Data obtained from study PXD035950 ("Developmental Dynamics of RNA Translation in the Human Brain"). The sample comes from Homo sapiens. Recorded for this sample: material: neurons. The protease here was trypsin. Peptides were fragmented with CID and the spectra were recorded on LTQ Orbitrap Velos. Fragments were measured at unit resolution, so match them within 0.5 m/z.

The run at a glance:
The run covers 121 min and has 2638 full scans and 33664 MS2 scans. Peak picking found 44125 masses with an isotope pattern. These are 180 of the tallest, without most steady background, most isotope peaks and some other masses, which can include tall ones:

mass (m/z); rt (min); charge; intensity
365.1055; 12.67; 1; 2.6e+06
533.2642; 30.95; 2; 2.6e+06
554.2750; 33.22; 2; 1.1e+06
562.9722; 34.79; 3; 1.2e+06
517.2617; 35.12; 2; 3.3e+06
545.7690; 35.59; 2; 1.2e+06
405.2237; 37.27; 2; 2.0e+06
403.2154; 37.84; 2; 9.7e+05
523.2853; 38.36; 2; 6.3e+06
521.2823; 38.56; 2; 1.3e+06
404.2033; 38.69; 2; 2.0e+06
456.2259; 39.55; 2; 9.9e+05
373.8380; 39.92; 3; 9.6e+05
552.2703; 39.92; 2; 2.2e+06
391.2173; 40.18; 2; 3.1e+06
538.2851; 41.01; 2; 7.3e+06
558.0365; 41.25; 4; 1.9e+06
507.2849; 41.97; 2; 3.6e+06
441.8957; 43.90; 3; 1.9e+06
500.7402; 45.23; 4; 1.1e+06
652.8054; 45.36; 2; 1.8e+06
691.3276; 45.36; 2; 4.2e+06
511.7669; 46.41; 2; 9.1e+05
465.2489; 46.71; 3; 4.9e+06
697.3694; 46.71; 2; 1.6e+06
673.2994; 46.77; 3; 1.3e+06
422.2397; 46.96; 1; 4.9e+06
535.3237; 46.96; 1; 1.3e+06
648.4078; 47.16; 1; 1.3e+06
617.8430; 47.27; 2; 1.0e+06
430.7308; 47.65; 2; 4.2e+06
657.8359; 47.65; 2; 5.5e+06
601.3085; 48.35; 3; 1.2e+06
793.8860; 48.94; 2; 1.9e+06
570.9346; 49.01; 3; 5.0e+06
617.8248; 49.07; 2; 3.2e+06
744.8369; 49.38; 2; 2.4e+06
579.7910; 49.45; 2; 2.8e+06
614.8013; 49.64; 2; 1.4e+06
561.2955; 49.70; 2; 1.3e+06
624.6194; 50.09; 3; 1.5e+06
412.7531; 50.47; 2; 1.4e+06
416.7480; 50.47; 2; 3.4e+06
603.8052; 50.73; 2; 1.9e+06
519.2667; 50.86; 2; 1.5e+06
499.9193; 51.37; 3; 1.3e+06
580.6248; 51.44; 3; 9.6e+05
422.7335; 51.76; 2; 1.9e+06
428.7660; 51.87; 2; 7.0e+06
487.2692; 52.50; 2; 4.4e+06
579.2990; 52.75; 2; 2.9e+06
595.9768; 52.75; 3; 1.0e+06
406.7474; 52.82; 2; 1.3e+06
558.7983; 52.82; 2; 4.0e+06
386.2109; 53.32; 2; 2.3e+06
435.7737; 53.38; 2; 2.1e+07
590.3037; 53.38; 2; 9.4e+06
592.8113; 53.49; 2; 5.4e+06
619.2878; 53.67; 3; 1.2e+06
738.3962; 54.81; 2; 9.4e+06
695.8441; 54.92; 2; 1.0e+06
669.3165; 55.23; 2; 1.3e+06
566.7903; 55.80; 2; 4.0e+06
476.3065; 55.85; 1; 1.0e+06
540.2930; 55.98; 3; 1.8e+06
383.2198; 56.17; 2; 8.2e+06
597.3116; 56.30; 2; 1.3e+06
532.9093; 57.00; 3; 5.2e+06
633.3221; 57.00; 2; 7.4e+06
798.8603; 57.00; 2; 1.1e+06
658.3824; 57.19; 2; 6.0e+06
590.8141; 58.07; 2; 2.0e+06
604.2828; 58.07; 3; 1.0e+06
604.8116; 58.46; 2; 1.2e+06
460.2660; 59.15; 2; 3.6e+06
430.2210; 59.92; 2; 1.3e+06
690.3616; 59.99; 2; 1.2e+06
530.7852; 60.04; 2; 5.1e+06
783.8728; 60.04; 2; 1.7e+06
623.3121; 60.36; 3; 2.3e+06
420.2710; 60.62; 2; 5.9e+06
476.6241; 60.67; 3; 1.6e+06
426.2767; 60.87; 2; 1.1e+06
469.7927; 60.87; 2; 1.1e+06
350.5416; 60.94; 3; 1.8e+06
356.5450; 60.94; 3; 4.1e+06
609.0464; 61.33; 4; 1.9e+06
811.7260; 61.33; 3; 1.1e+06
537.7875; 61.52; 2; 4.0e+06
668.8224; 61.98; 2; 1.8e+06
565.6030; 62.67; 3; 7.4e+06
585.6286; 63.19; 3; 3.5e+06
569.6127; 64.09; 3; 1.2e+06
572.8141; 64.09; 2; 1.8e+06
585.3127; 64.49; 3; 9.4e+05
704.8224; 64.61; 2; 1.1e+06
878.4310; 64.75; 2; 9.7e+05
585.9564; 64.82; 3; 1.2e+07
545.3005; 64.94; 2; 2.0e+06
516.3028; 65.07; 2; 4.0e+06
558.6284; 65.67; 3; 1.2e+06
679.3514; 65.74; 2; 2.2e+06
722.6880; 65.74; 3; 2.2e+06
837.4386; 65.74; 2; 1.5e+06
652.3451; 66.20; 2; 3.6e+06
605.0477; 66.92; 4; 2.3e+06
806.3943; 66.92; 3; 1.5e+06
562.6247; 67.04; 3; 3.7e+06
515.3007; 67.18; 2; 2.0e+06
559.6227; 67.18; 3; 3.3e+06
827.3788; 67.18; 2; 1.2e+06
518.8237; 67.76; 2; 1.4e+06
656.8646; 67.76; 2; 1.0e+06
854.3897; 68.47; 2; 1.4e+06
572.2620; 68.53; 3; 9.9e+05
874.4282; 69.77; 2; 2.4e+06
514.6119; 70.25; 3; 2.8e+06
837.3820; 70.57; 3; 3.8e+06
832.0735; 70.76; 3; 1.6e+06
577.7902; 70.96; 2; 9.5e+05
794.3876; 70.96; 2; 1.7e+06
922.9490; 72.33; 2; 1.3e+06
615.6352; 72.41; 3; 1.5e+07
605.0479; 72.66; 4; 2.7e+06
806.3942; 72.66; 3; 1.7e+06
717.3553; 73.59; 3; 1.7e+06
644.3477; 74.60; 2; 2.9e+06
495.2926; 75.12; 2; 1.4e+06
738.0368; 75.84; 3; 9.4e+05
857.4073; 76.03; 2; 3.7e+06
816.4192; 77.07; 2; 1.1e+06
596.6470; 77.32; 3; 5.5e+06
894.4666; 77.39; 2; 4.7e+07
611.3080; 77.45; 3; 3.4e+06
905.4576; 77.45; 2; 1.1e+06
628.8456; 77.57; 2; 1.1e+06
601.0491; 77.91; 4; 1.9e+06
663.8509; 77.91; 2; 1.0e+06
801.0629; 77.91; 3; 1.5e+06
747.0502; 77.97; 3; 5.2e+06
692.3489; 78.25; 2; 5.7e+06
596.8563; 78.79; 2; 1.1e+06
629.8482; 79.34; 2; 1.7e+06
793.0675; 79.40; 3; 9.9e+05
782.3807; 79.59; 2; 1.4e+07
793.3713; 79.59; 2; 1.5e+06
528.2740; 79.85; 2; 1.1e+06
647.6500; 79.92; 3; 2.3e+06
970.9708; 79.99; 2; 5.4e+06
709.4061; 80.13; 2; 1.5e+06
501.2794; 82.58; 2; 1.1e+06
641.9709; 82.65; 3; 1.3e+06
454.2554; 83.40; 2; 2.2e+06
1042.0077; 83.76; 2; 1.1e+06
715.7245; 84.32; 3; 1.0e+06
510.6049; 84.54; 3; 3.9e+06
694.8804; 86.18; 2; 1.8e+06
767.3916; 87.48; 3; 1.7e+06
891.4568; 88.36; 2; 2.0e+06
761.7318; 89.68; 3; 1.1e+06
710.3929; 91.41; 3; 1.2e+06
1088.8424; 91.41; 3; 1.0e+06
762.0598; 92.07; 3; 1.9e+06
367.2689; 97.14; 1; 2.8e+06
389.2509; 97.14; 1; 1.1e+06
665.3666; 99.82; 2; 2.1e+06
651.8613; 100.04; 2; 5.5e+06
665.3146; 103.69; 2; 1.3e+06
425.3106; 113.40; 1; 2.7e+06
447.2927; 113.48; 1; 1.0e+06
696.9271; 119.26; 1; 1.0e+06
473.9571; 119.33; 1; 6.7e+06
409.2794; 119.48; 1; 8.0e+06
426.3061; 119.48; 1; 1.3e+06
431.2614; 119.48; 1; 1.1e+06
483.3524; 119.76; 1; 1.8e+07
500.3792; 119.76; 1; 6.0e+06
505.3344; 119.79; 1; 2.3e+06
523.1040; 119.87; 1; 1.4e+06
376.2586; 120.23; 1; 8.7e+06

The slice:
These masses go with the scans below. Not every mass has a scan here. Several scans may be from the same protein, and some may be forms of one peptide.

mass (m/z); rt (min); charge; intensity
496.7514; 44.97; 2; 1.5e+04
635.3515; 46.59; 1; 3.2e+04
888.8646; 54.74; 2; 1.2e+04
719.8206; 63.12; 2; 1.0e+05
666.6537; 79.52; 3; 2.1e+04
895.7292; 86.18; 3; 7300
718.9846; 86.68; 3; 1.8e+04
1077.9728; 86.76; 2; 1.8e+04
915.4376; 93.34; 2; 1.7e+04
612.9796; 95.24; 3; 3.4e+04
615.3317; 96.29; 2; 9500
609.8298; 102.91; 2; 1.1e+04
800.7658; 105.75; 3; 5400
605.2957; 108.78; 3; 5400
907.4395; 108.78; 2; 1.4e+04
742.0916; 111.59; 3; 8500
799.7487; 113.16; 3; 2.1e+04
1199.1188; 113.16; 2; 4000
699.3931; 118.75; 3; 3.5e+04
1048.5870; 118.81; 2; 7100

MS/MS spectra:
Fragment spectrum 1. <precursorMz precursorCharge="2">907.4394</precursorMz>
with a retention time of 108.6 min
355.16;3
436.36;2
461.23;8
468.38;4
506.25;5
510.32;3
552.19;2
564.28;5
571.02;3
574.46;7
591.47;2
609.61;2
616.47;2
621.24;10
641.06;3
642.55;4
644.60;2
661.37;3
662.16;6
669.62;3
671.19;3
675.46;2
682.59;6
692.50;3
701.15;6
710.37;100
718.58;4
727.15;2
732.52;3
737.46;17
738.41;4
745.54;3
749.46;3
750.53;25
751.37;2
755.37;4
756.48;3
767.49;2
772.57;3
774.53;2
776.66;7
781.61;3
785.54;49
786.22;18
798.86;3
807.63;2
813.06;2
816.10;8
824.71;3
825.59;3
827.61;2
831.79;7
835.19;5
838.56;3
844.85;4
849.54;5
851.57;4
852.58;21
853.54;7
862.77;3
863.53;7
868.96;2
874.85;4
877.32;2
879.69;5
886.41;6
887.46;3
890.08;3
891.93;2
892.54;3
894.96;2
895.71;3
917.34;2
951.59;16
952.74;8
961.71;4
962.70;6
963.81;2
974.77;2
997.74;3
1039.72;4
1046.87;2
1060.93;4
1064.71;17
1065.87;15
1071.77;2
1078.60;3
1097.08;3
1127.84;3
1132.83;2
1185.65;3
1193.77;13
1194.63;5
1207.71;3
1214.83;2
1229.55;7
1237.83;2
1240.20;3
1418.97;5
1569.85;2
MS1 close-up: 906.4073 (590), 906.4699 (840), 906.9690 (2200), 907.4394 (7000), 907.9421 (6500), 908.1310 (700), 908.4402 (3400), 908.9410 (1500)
Shortlist:
* LMC[+47.9847]PQEIVDYIADKK - highly likely
Source protein: Acyl carrier protein, mitochondrial (NDUFAB1, O14561)
Peaks accounted for: y4 = 461.23; y5 = 574.46; b5 = 621.24; y12^2 = 710.37; y6 = 737.46; y6 iso1 = 738.41; b6 = 750.53; b6 iso1 = 751.37; y13^2 = 785.54; y7 = 852.58; y7 iso1 = 853.54; b7 = 863.53; y8 = 951.59; y8 iso1 = 952.74; y9 = 1064.71; y9 iso1 = 1065.87; y10 = 1193.77; y10 iso1 = 1194.63; y12 = 1418.97; y13 = 1569.85

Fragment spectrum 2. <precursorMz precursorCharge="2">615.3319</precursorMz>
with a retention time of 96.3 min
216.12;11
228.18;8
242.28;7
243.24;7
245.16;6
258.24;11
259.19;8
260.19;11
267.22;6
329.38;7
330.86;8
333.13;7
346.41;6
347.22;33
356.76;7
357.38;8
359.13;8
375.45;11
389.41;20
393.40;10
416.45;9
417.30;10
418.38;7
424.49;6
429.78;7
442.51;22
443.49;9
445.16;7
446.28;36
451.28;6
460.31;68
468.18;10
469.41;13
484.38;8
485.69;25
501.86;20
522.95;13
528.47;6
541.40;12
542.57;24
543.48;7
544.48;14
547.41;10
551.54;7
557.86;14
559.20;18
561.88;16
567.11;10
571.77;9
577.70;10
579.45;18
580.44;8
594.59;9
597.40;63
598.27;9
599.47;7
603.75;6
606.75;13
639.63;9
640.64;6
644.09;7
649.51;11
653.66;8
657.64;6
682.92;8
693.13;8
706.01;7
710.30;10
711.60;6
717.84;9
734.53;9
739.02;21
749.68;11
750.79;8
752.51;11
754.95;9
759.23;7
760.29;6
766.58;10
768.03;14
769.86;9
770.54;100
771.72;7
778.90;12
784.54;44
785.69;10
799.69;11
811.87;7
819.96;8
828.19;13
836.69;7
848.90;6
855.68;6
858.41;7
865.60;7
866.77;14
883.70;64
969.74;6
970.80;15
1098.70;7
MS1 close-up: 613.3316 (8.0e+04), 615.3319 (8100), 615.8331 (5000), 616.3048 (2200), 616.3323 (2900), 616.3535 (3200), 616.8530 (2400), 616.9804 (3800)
Shortlist:
* C[+71.0371]SLAPNIISQL - almost certain
Source protein: Peroxiredoxin-5, mitochondrial (PRDX5, P30044)
Peaks accounted for: y2-H2O = 242.28; y2-NH3 = 243.24; y2 = 260.19; y3 or a3 = 347.22; b4 = 446.28; y4 = 460.31; b7-H2O = 752.51; b7 = 770.54; b7 iso1 = 771.72; y7 = 784.54; y7 iso1 = 785.69; b8-H2O = 865.60; b8 = 883.70; b10 = 1098.70

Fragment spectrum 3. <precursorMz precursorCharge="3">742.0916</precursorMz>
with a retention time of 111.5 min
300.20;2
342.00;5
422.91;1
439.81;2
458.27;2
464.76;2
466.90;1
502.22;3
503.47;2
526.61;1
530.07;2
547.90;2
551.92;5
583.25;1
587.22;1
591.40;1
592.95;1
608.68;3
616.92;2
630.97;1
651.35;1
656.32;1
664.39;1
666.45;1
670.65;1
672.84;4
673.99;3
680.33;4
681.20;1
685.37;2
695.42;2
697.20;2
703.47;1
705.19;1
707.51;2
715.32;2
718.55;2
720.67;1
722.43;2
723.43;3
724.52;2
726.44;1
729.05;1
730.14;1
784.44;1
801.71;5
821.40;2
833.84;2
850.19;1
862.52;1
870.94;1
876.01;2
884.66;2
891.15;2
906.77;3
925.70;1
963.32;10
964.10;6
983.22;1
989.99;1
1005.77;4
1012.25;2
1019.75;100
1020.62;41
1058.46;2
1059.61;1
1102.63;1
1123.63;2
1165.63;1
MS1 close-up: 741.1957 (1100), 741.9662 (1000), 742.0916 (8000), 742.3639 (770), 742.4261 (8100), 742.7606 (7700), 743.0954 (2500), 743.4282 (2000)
Shortlist:
* KHVPEEVLAVLEQEPIILPA - almost certain
Source protein: Bleomycin hydrolase (BLMH, Q13867)
Peaks accounted for: y3 = 300.20; b9^2 = 502.22; b10^2 = 551.92; b11^2 = 608.68; b12^2 = 672.84; b14^2 = 801.71; b16^2 = 906.77; b17^2 = 963.32; b18^2 = 1019.75

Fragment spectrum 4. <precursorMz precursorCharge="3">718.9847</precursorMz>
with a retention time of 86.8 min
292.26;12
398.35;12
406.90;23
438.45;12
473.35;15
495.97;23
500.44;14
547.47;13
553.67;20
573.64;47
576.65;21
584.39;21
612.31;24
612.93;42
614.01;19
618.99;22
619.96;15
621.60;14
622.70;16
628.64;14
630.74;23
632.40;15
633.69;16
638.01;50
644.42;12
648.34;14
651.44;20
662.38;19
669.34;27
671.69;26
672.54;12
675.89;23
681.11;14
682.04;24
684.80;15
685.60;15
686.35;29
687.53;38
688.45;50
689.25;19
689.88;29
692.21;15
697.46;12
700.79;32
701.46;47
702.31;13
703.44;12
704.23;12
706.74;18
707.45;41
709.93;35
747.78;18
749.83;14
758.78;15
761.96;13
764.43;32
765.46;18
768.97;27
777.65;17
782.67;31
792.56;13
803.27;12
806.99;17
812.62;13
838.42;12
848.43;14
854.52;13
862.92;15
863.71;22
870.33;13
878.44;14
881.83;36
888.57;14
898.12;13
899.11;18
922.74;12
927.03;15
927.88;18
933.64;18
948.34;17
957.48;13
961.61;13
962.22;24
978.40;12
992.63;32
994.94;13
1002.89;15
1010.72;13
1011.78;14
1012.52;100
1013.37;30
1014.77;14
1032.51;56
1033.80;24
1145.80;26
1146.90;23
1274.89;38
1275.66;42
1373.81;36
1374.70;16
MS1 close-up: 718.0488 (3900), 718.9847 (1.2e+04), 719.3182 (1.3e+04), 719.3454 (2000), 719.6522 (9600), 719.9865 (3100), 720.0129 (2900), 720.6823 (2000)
Shortlist:
* ELGMEEEDVIEVYQEQTGG - highly likely
Source protein: Small ubiquitin-related modifier 1 (SUMO1, P63165)
Peaks accounted for: b10^2 = 573.64; b11^2 = 638.01; b12^2 = 687.53; y7 = 782.67; y8-H2O = 863.71; y8 = 881.83; b8 = 933.64; b16^2 = 961.61; y9 = 1010.72; b9 = 1032.51; b10 = 1145.80; b10 iso1 = 1146.90; b11 = 1274.89; b12 = 1373.81; b12 iso1 = 1374.70

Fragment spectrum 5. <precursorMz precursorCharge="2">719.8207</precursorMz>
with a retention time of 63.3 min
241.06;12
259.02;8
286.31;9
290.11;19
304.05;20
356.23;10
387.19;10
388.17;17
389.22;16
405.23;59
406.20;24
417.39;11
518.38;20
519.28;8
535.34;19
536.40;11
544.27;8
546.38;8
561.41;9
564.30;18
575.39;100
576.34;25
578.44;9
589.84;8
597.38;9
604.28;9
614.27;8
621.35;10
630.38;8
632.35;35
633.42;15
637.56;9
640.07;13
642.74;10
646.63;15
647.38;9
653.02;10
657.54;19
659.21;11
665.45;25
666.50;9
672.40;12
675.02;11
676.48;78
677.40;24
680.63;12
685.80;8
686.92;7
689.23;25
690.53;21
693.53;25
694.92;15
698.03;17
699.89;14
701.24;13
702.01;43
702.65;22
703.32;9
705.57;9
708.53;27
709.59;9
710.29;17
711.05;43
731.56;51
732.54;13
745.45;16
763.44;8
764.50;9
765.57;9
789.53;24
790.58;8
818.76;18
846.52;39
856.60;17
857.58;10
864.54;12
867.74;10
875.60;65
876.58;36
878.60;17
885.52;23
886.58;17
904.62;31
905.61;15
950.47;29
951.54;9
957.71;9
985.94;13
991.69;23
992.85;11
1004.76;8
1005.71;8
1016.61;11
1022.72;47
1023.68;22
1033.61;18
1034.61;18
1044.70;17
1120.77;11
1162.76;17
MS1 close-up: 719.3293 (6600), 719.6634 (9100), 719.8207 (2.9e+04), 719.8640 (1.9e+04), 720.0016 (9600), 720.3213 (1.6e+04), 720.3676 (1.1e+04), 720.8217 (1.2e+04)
Shortlist:
* EFEEDLTGIDDR - almost certain
Source protein: Retinol-binding protein 1 (RBP1, P09455)
Peaks accounted for: y2 = 290.11; b3-H2O or y3-NH3 = 388.17; y3 = 405.23; y4 = 518.38; y4 iso1 = 519.28; b4 = 535.34; y5 = 575.39; y5 iso1 = 576.34; b5-H2O = 632.35; b5-H2O iso1 = 633.42; y6 = 676.48; y6 iso1 = 677.40; p-H2O^2 = 711.05; b6-H2O = 745.45; b6 = 763.44; y7 = 789.53; y7 iso1 = 790.58; b7-H2O = 846.52; b7 = 864.54; y8 = 904.62; y8 iso1 = 905.61; y9 = 1033.61; b9 = 1034.61; y10 = 1162.76

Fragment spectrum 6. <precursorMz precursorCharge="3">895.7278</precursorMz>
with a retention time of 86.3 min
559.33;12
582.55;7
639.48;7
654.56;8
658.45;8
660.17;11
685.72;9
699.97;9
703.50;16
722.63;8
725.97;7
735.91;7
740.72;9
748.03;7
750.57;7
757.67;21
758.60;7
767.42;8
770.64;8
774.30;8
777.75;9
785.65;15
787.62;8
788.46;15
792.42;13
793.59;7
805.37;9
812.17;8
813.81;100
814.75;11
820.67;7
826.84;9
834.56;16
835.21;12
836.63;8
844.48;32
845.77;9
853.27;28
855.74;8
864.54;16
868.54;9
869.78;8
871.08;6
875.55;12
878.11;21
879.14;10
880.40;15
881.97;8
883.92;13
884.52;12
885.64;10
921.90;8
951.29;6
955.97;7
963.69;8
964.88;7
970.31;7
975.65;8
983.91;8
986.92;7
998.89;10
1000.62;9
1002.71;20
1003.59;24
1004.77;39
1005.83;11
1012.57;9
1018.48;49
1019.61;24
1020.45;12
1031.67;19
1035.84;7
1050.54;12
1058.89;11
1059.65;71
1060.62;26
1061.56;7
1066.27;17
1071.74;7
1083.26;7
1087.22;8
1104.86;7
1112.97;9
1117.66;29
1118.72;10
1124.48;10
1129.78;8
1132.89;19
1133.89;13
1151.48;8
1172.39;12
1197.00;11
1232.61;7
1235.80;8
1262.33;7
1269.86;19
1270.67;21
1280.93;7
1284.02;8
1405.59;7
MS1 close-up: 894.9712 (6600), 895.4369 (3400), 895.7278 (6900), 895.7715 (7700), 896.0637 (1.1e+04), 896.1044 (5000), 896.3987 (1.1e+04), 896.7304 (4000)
Shortlist:
* KIGSMDELEEGESYVC[+71.0371]SSDNFFK - highly likely
Source protein: Neuronal migration protein doublecortin (DCX, O43602)
Peaks accounted for: b12^2 = 660.17; b13^2 = 703.50; y13^2 = 777.75; b15^2 = 834.56; y7 = 844.48; b9 = 1003.59; y8 = 1018.48; y8 iso1 = 1019.61; b19^2 = 1066.27; y9 = 1117.66; y9 iso1 = 1118.72; b13 = 1405.59

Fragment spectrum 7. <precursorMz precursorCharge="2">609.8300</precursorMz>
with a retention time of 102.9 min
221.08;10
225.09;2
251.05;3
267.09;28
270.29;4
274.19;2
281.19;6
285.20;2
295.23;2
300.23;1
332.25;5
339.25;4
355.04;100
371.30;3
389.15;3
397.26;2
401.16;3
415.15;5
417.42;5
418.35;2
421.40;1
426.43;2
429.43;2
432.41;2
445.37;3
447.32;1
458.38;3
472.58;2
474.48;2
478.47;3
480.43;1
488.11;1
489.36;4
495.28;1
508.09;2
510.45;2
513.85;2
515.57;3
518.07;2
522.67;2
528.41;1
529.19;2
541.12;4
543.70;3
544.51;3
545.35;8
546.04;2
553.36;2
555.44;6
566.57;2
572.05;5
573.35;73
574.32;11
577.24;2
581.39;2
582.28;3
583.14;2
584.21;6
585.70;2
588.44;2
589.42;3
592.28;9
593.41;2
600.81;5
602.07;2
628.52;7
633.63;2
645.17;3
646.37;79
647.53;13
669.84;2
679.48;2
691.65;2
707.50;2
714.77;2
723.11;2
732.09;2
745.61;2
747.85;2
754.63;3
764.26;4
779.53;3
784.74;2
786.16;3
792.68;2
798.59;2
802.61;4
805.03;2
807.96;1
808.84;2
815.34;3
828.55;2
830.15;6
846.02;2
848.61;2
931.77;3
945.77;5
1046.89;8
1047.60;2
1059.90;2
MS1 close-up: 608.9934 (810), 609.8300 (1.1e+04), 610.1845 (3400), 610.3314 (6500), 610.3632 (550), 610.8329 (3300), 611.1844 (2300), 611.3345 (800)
Shortlist:
* GVLFGVPGAFTPG - almost certain
Source protein: Peroxiredoxin-5, mitochondrial (PRDX5, P30044)
Peaks accounted for: b3 = 270.29; y3 = 274.19; b4 = 417.42; b4 iso1 = 418.35; b6-H2O = 555.44; b6 = 573.35; b6 iso1 = 574.32; y7-H2O = 628.52; y7 = 646.37; y7 iso1 = 647.53; y8 = 745.61; y9 = 802.61; b10 = 945.77

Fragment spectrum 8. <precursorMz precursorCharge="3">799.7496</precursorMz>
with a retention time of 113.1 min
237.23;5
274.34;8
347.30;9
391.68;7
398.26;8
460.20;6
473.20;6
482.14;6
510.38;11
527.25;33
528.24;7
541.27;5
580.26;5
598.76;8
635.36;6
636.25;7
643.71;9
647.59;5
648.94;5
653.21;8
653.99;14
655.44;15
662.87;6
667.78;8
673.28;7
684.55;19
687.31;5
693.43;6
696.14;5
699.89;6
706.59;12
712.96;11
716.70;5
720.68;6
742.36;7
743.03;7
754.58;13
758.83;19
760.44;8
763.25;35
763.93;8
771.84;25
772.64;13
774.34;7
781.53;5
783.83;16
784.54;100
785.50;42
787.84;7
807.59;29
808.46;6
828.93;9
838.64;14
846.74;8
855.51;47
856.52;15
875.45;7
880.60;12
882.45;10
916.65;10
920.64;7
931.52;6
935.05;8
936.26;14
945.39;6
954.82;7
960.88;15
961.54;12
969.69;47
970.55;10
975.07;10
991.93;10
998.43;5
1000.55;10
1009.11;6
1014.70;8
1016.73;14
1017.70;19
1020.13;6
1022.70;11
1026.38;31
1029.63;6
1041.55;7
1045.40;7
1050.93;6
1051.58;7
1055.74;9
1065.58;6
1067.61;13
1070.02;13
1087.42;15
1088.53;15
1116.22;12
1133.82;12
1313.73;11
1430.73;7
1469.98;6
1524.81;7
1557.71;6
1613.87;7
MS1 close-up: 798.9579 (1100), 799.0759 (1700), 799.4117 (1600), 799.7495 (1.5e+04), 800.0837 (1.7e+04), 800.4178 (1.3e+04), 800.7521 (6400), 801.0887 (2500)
Relative to scan 2, this peptide measures about 1167.58 Da heavier. Recurring here: that scan's y4 and y7. Shifted by that mass: that scan's b4 to 1613.87 (b16 here).
Shortlist:
* ALNVEPDGTGLTC[+71.0371]SLAPNIISQL - highly likely
Source protein: Peroxiredoxin-5, mitochondrial (PRDX5, P30044)
Peaks accounted for: y3 = 347.30; b4 = 398.26; y4 = 460.20; b5-NH3 = 510.38; b5 = 527.25; b5 iso1 = 528.24; b13-H2O^2 = 662.87; y6 = 687.31; b14-H2O^2 = 706.59; b15-H2O^2 = 763.25; b15^2 = 771.84; y7 = 784.54; y7 iso1 = 785.50; b16^2 = 807.59; y8 = 855.51; y8 iso1 = 856.52; b19^2 = 969.69; b20^2 = 1026.38; y10 = 1055.74; b11 = 1067.61; b21^2 = 1070.02; b22^2 = 1133.82; y12-NH3 = 1313.73; b15-H2O = 1524.81; b16 = 1613.87

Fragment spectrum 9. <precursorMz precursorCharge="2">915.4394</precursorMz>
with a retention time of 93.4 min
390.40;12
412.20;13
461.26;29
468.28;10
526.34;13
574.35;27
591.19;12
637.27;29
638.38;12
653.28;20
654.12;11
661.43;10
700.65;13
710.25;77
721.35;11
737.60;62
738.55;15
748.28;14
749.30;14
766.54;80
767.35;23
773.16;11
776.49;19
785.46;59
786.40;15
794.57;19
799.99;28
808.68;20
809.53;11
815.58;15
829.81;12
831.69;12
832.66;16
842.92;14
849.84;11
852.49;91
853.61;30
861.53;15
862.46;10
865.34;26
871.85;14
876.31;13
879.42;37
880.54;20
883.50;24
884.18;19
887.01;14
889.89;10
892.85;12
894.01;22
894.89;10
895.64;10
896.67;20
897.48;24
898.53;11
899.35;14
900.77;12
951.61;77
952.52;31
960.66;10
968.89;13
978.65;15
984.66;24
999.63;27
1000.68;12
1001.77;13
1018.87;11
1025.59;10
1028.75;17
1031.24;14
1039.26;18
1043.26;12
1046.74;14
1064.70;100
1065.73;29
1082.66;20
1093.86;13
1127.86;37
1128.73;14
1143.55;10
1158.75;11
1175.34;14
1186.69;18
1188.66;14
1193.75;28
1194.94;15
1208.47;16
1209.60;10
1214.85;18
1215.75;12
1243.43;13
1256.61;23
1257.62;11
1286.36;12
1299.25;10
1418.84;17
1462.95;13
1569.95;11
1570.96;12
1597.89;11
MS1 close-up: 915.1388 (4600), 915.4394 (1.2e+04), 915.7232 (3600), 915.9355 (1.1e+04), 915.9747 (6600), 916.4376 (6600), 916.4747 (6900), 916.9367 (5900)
Relative to scan 1, the neutral mass is about 16.00 Da heavier. The peaks in common include scan 1's y7, y8, y9, y10, y12, y12^2, y13 and y13^2. Moved by the same mass: that scan's b5 to 637.27, b6 to 766.54, b7 to 879.42.
Shortlist:
* LM[+15.9949]C[+47.9847]PQEIVDYIADKK - highly likely
Source protein: Acyl carrier protein, mitochondrial (NDUFAB1, O14561)
Peaks accounted for: y3 = 390.40; b3 = 412.20; y4 = 461.26; y5 = 574.35; b5 = 637.27; b5 iso1 = 638.38; y11^2 = 661.43; y12^2 = 710.25; y6 = 737.60; y6 iso1 = 738.55; b6-H2O = 748.28; b6 = 766.54; b6 iso1 = 767.35; y13^2 = 785.46; y7 = 852.49; y7 iso1 = 853.61; b7-H2O = 861.53; b7 = 879.42; b7 iso1 = 880.54; y8 = 951.61; y8 iso1 = 952.52; y9 = 1064.70; y9 iso1 = 1065.73; y10 = 1193.75; y10 iso1 = 1194.94; b10 = 1256.61; b10 iso1 = 1257.62; y12 = 1418.84; y13 = 1569.95; y13 iso1 = 1570.96

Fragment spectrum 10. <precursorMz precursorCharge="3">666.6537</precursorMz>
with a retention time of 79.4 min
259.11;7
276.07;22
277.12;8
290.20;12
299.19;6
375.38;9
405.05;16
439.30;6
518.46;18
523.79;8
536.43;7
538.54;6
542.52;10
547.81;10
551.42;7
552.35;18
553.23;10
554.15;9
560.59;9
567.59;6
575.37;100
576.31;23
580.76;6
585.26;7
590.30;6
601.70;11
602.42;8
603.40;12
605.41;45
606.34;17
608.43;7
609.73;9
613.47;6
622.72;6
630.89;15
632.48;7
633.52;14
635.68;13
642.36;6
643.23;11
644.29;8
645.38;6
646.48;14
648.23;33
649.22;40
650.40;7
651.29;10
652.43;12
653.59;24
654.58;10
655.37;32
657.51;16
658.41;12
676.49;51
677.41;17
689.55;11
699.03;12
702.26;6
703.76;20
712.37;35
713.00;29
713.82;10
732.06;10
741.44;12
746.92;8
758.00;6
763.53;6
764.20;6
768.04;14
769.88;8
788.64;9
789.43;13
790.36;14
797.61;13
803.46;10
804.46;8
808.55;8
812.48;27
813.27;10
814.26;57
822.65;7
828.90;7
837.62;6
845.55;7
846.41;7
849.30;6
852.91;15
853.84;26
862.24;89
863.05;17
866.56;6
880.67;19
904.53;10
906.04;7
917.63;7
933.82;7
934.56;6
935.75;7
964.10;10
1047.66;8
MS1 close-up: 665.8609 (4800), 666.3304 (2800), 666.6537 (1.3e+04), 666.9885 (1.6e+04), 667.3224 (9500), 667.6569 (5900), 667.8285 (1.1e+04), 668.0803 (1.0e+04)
Relative to scan 5, this peptide measures about 559.31 Da heavier. The peaks in common include scan 5's y2, y4, y5, y6, y7 and y8.
Shortlist:
* FQVGKEFEEDLTGIDDR - almost certain
Source protein: Retinol-binding protein 1 (RBP1, P09455)
Peaks accounted for: b2 = 276.07; y2 = 290.20; b3 = 375.38; y4 = 518.46; b9^2 = 547.81; b5 = 560.59; y5 = 575.37; y5 iso1 = 576.31; b10^2 = 605.41; y11^2 = 655.37; y6 = 676.49; y6 iso1 = 677.41; b6 = 689.55; b12^2 = 712.37; y7 = 789.43; b14^2 = 797.61; y14^2 = 812.48; y15^2 = 862.24; y8 = 904.53

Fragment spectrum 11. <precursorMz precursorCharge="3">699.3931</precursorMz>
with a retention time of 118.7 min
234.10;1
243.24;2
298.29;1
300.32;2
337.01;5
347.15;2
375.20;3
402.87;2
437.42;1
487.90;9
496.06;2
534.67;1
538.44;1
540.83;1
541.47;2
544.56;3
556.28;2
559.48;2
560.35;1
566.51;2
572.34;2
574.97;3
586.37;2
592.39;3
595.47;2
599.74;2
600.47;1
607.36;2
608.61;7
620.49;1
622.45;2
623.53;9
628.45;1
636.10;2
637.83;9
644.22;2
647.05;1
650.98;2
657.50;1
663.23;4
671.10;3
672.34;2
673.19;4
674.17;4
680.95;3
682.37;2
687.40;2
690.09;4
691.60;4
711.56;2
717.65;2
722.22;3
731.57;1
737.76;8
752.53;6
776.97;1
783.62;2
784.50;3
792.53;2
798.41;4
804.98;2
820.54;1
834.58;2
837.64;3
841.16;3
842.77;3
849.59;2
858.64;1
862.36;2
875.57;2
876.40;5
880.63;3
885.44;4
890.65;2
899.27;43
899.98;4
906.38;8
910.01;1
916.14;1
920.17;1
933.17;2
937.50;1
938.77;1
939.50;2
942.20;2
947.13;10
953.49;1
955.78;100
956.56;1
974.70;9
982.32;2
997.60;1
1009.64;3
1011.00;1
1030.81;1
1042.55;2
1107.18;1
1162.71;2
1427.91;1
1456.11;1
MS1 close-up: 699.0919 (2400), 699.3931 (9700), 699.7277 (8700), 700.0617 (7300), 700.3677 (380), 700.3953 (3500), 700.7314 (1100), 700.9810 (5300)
Relative to scan 3, this peptide measures about 128.10 Da lighter. Shifted by that mass, divided by the ion's charge: that scan's b10^2 to 487.90 (b9^2 here), b11^2 to 544.56 (b10^2 here), b16^2 to 842.77 (b15^2 here), b17^2 to 899.27 (b16^2 here), b18^2 to 955.78 (b17^2 here).
Shortlist:
* HVPEEVLAVLEQEPIILPA - almost certain
Source protein: Bleomycin hydrolase (BLMH, Q13867)
Peaks accounted for: b9^2 = 487.90; b10^2 = 544.56; b5 = 592.39; y6 = 623.53; b12^2 = 673.19; y7 = 752.53; b15^2 = 842.77; y8 = 880.63; b16^2 = 899.27; b17^2 = 955.78; b9 = 974.70; y9 = 1009.64

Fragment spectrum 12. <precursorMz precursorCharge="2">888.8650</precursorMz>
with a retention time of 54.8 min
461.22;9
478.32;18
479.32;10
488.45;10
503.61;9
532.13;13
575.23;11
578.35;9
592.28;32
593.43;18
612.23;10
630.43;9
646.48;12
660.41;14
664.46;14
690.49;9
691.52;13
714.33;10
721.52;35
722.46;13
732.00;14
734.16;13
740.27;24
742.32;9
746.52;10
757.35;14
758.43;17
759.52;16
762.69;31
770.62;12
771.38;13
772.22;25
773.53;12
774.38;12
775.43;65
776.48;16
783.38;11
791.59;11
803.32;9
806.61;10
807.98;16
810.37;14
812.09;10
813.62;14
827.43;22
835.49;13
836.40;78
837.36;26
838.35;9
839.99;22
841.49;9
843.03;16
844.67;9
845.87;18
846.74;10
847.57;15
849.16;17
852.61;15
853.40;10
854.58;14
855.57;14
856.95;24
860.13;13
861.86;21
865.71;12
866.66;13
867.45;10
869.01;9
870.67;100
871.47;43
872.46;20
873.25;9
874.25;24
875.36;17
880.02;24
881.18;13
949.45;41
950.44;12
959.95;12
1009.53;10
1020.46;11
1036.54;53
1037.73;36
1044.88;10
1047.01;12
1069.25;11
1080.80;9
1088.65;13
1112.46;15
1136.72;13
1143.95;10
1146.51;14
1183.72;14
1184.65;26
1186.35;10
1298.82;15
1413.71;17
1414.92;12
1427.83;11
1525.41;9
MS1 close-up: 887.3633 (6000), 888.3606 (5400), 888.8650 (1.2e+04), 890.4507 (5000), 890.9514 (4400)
Shortlist:
* YAQDDFSLDENEC[+71.0371]R selected as M+1 - almost certain
Source protein: Neuronal migration protein doublecortin (DCX, O43602)
Peaks accounted for: b4-NH3 or y3-NH3 = 461.22; y3 or b4 = 478.32; b5-H2O or y4-NH3 = 575.23; y4 = 592.28; y5 = 721.52; b6 = 740.27; b7-NH3 = 810.37; b7 = 827.43; y6 = 836.40; y6 iso1 = 837.36; y7 = 949.45; y7 iso1 = 950.44; y8 = 1036.54; y8 iso1 = 1037.73; y9 = 1183.72; b10 = 1184.65; y10 or b11 = 1298.82; y11 = 1413.71

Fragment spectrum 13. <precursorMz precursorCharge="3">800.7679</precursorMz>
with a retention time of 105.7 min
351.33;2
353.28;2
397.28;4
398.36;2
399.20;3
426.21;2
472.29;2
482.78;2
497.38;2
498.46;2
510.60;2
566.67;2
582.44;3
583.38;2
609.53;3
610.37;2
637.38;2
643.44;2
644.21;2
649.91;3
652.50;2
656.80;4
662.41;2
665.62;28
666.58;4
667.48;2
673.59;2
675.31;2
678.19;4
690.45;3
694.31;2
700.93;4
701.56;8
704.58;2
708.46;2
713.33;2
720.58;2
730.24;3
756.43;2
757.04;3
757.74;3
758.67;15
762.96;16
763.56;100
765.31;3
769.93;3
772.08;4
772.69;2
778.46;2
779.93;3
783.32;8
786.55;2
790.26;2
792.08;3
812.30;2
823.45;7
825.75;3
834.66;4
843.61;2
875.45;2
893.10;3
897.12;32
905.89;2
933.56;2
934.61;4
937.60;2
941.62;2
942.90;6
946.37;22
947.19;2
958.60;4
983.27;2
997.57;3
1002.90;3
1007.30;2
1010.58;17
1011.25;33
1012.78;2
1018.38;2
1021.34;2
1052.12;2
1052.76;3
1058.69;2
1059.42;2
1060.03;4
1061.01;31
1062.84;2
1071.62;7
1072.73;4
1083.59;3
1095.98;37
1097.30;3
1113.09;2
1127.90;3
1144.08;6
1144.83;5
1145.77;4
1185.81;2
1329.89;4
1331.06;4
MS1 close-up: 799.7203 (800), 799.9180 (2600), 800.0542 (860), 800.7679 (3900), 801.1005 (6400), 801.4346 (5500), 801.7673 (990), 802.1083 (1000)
Shortlist:
* IPAVEVFEGEPGNKVNLAELFK - almost certain
Source protein: Peroxiredoxin-5, mitochondrial (PRDX5, P30044)
Peaks accounted for: b6 = 609.53; y12^2 = 665.62; y6 = 720.58; y13^2 = 730.24; y14^2 = 758.67; y21^3 = 763.56; y7 = 834.66; y17^2 = 946.37; y18^2 = 1010.58; b10 = 1071.62; b10 iso1 = 1072.73; y20^2 = 1095.98; b21^2 = 1127.90; y12 = 1329.89

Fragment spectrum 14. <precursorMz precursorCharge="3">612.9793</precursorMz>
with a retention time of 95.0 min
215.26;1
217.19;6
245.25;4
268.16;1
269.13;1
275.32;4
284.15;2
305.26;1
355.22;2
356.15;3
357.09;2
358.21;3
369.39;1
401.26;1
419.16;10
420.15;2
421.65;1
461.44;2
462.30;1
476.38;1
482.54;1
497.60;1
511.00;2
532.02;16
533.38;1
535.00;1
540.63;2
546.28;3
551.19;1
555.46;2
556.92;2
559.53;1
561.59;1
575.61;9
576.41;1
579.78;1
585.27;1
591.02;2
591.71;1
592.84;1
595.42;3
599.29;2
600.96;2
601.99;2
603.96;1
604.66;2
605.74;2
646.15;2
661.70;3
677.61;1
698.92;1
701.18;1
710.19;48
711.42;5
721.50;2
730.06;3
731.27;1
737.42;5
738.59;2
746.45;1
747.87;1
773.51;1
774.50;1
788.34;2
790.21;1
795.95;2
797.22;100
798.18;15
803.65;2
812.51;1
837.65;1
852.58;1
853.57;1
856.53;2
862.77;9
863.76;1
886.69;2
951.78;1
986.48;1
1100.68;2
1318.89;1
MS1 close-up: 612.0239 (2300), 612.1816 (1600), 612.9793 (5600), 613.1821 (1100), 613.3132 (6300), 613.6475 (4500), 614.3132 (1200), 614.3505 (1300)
Compared with scan 1, this peptide measures about 23.05 Da heavier. The peaks in common include that scan's y6 and y12^2. Moved by the same mass, divided by the ion's charge: scan 1's b7 to 886.69, y13^2 to 797.22.
Shortlist:
* LMC[+71.0371]PQEIVDYIADKK - almost certain
Source protein: Acyl carrier protein, mitochondrial (NDUFAB1, O14561)
Peaks accounted for: a2 = 217.19; b2 = 245.25; y2 = 275.32; b3 = 419.16; b3 iso1 = 420.15; y13^3 = 532.02; y14^3 = 575.61; y11^2 = 661.70; y12^2 = 710.19; y6 = 737.42; y6 iso1 = 738.59; y13^2 = 797.22; y14^2 = 862.77; b7 = 886.69

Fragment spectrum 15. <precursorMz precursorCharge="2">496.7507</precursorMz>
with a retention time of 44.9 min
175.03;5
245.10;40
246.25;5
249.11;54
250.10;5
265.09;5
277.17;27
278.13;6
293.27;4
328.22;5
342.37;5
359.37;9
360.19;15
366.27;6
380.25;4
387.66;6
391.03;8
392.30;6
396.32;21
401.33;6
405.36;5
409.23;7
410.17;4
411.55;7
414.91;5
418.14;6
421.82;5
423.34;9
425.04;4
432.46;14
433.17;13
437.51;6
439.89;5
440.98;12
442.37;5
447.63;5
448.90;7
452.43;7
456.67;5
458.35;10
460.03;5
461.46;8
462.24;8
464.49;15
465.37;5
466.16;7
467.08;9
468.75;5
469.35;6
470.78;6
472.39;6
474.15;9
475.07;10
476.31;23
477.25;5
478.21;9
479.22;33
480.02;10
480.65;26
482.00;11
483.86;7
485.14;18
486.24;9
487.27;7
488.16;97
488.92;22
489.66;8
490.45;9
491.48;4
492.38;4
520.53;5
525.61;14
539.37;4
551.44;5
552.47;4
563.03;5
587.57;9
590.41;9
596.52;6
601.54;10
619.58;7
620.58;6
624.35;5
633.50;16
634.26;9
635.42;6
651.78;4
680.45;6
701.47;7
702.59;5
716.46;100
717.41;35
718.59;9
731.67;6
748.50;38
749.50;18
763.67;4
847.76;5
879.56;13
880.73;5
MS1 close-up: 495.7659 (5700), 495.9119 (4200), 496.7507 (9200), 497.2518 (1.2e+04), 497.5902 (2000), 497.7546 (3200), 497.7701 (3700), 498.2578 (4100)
Shortlist:
* LYDKIDPE - almost certain
Source protein: Acyl carrier protein, mitochondrial (NDUFAB1, O14561)
Peaks accounted for: y2 = 245.10; b2 = 277.17; y3 = 360.19; b3 = 392.30; b7^2 = 423.34; p-H2O^2 = 488.16; y5 = 601.54; b5 = 633.50; y6 = 716.46; y6 iso1 = 717.41; b6 = 748.50; b6 iso1 = 749.50; y7 = 879.56; y7 iso1 = 880.73

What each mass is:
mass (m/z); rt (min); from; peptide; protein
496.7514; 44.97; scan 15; LYDKIDPE; NDUFAB1
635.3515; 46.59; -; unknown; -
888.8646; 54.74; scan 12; YAQDDFSLDENEC[+71.0371]R selected as M+1; DCX
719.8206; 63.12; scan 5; EFEEDLTGIDDR; RBP1
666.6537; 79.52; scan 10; FQVGKEFEEDLTGIDDR; RBP1
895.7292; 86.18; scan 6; KIGSMDELEEGESYVC[+71.0371]SSDNFFK; DCX
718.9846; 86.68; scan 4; ELGMEEEDVIEVYQEQTGG; SUMO1
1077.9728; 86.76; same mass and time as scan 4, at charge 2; ELGMEEEDVIEVYQEQTGG; SUMO1
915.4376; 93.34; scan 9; LM[+15.9949]C[+47.9847]PQEIVDYIADKK; NDUFAB1
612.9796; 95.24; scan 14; LMC[+71.0371]PQEIVDYIADKK; NDUFAB1
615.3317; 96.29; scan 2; C[+71.0371]SLAPNIISQL; PRDX5
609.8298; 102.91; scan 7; GVLFGVPGAFTPG; PRDX5
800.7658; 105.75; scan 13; IPAVEVFEGEPGNKVNLAELFK; PRDX5
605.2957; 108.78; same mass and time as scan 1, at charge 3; LMC[+47.9847]PQEIVDYIADKK; NDUFAB1
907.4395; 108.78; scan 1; LMC[+47.9847]PQEIVDYIADKK; NDUFAB1
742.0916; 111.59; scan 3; KHVPEEVLAVLEQEPIILPA; BLMH
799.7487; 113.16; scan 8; ALNVEPDGTGLTC[+71.0371]SLAPNIISQL; PRDX5
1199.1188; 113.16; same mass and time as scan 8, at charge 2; ALNVEPDGTGLTC[+71.0371]SLAPNIISQL; PRDX5
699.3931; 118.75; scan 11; HVPEEVLAVLEQEPIILPA; BLMH
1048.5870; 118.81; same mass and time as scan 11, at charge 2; HVPEEVLAVLEQEPIILPA; BLMH

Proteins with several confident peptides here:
- Scans 1, 9, 14 and 15: 2 peptides of Acyl carrier protein, mitochondrial (NDUFAB1, O14561). These scans cover residues 89-96 and 138-152 of its 156 residues.
- Scans 2, 7, 8 and 13: 4 peptides of Peroxiredoxin-5, mitochondrial (PRDX5, P30044). These scans cover residues 62-83, 87-99 and 192-214 of its 214 residues.
- Scans 3 and 11: 2 peptides of Bleomycin hydrolase (BLMH, Q13867). These scans cover residues 427-446 of its 455 residues.
- Scans 5 and 10: 2 peptides of Retinol-binding protein 1 (RBP1, P09455). These scans cover residues 65-81 of its 135 residues.
- Scans 6 and 12: 2 peptides of Neuronal migration protein doublecortin (DCX, O43602). These scans cover residues 112-134 and 259-272 of its 365 residues.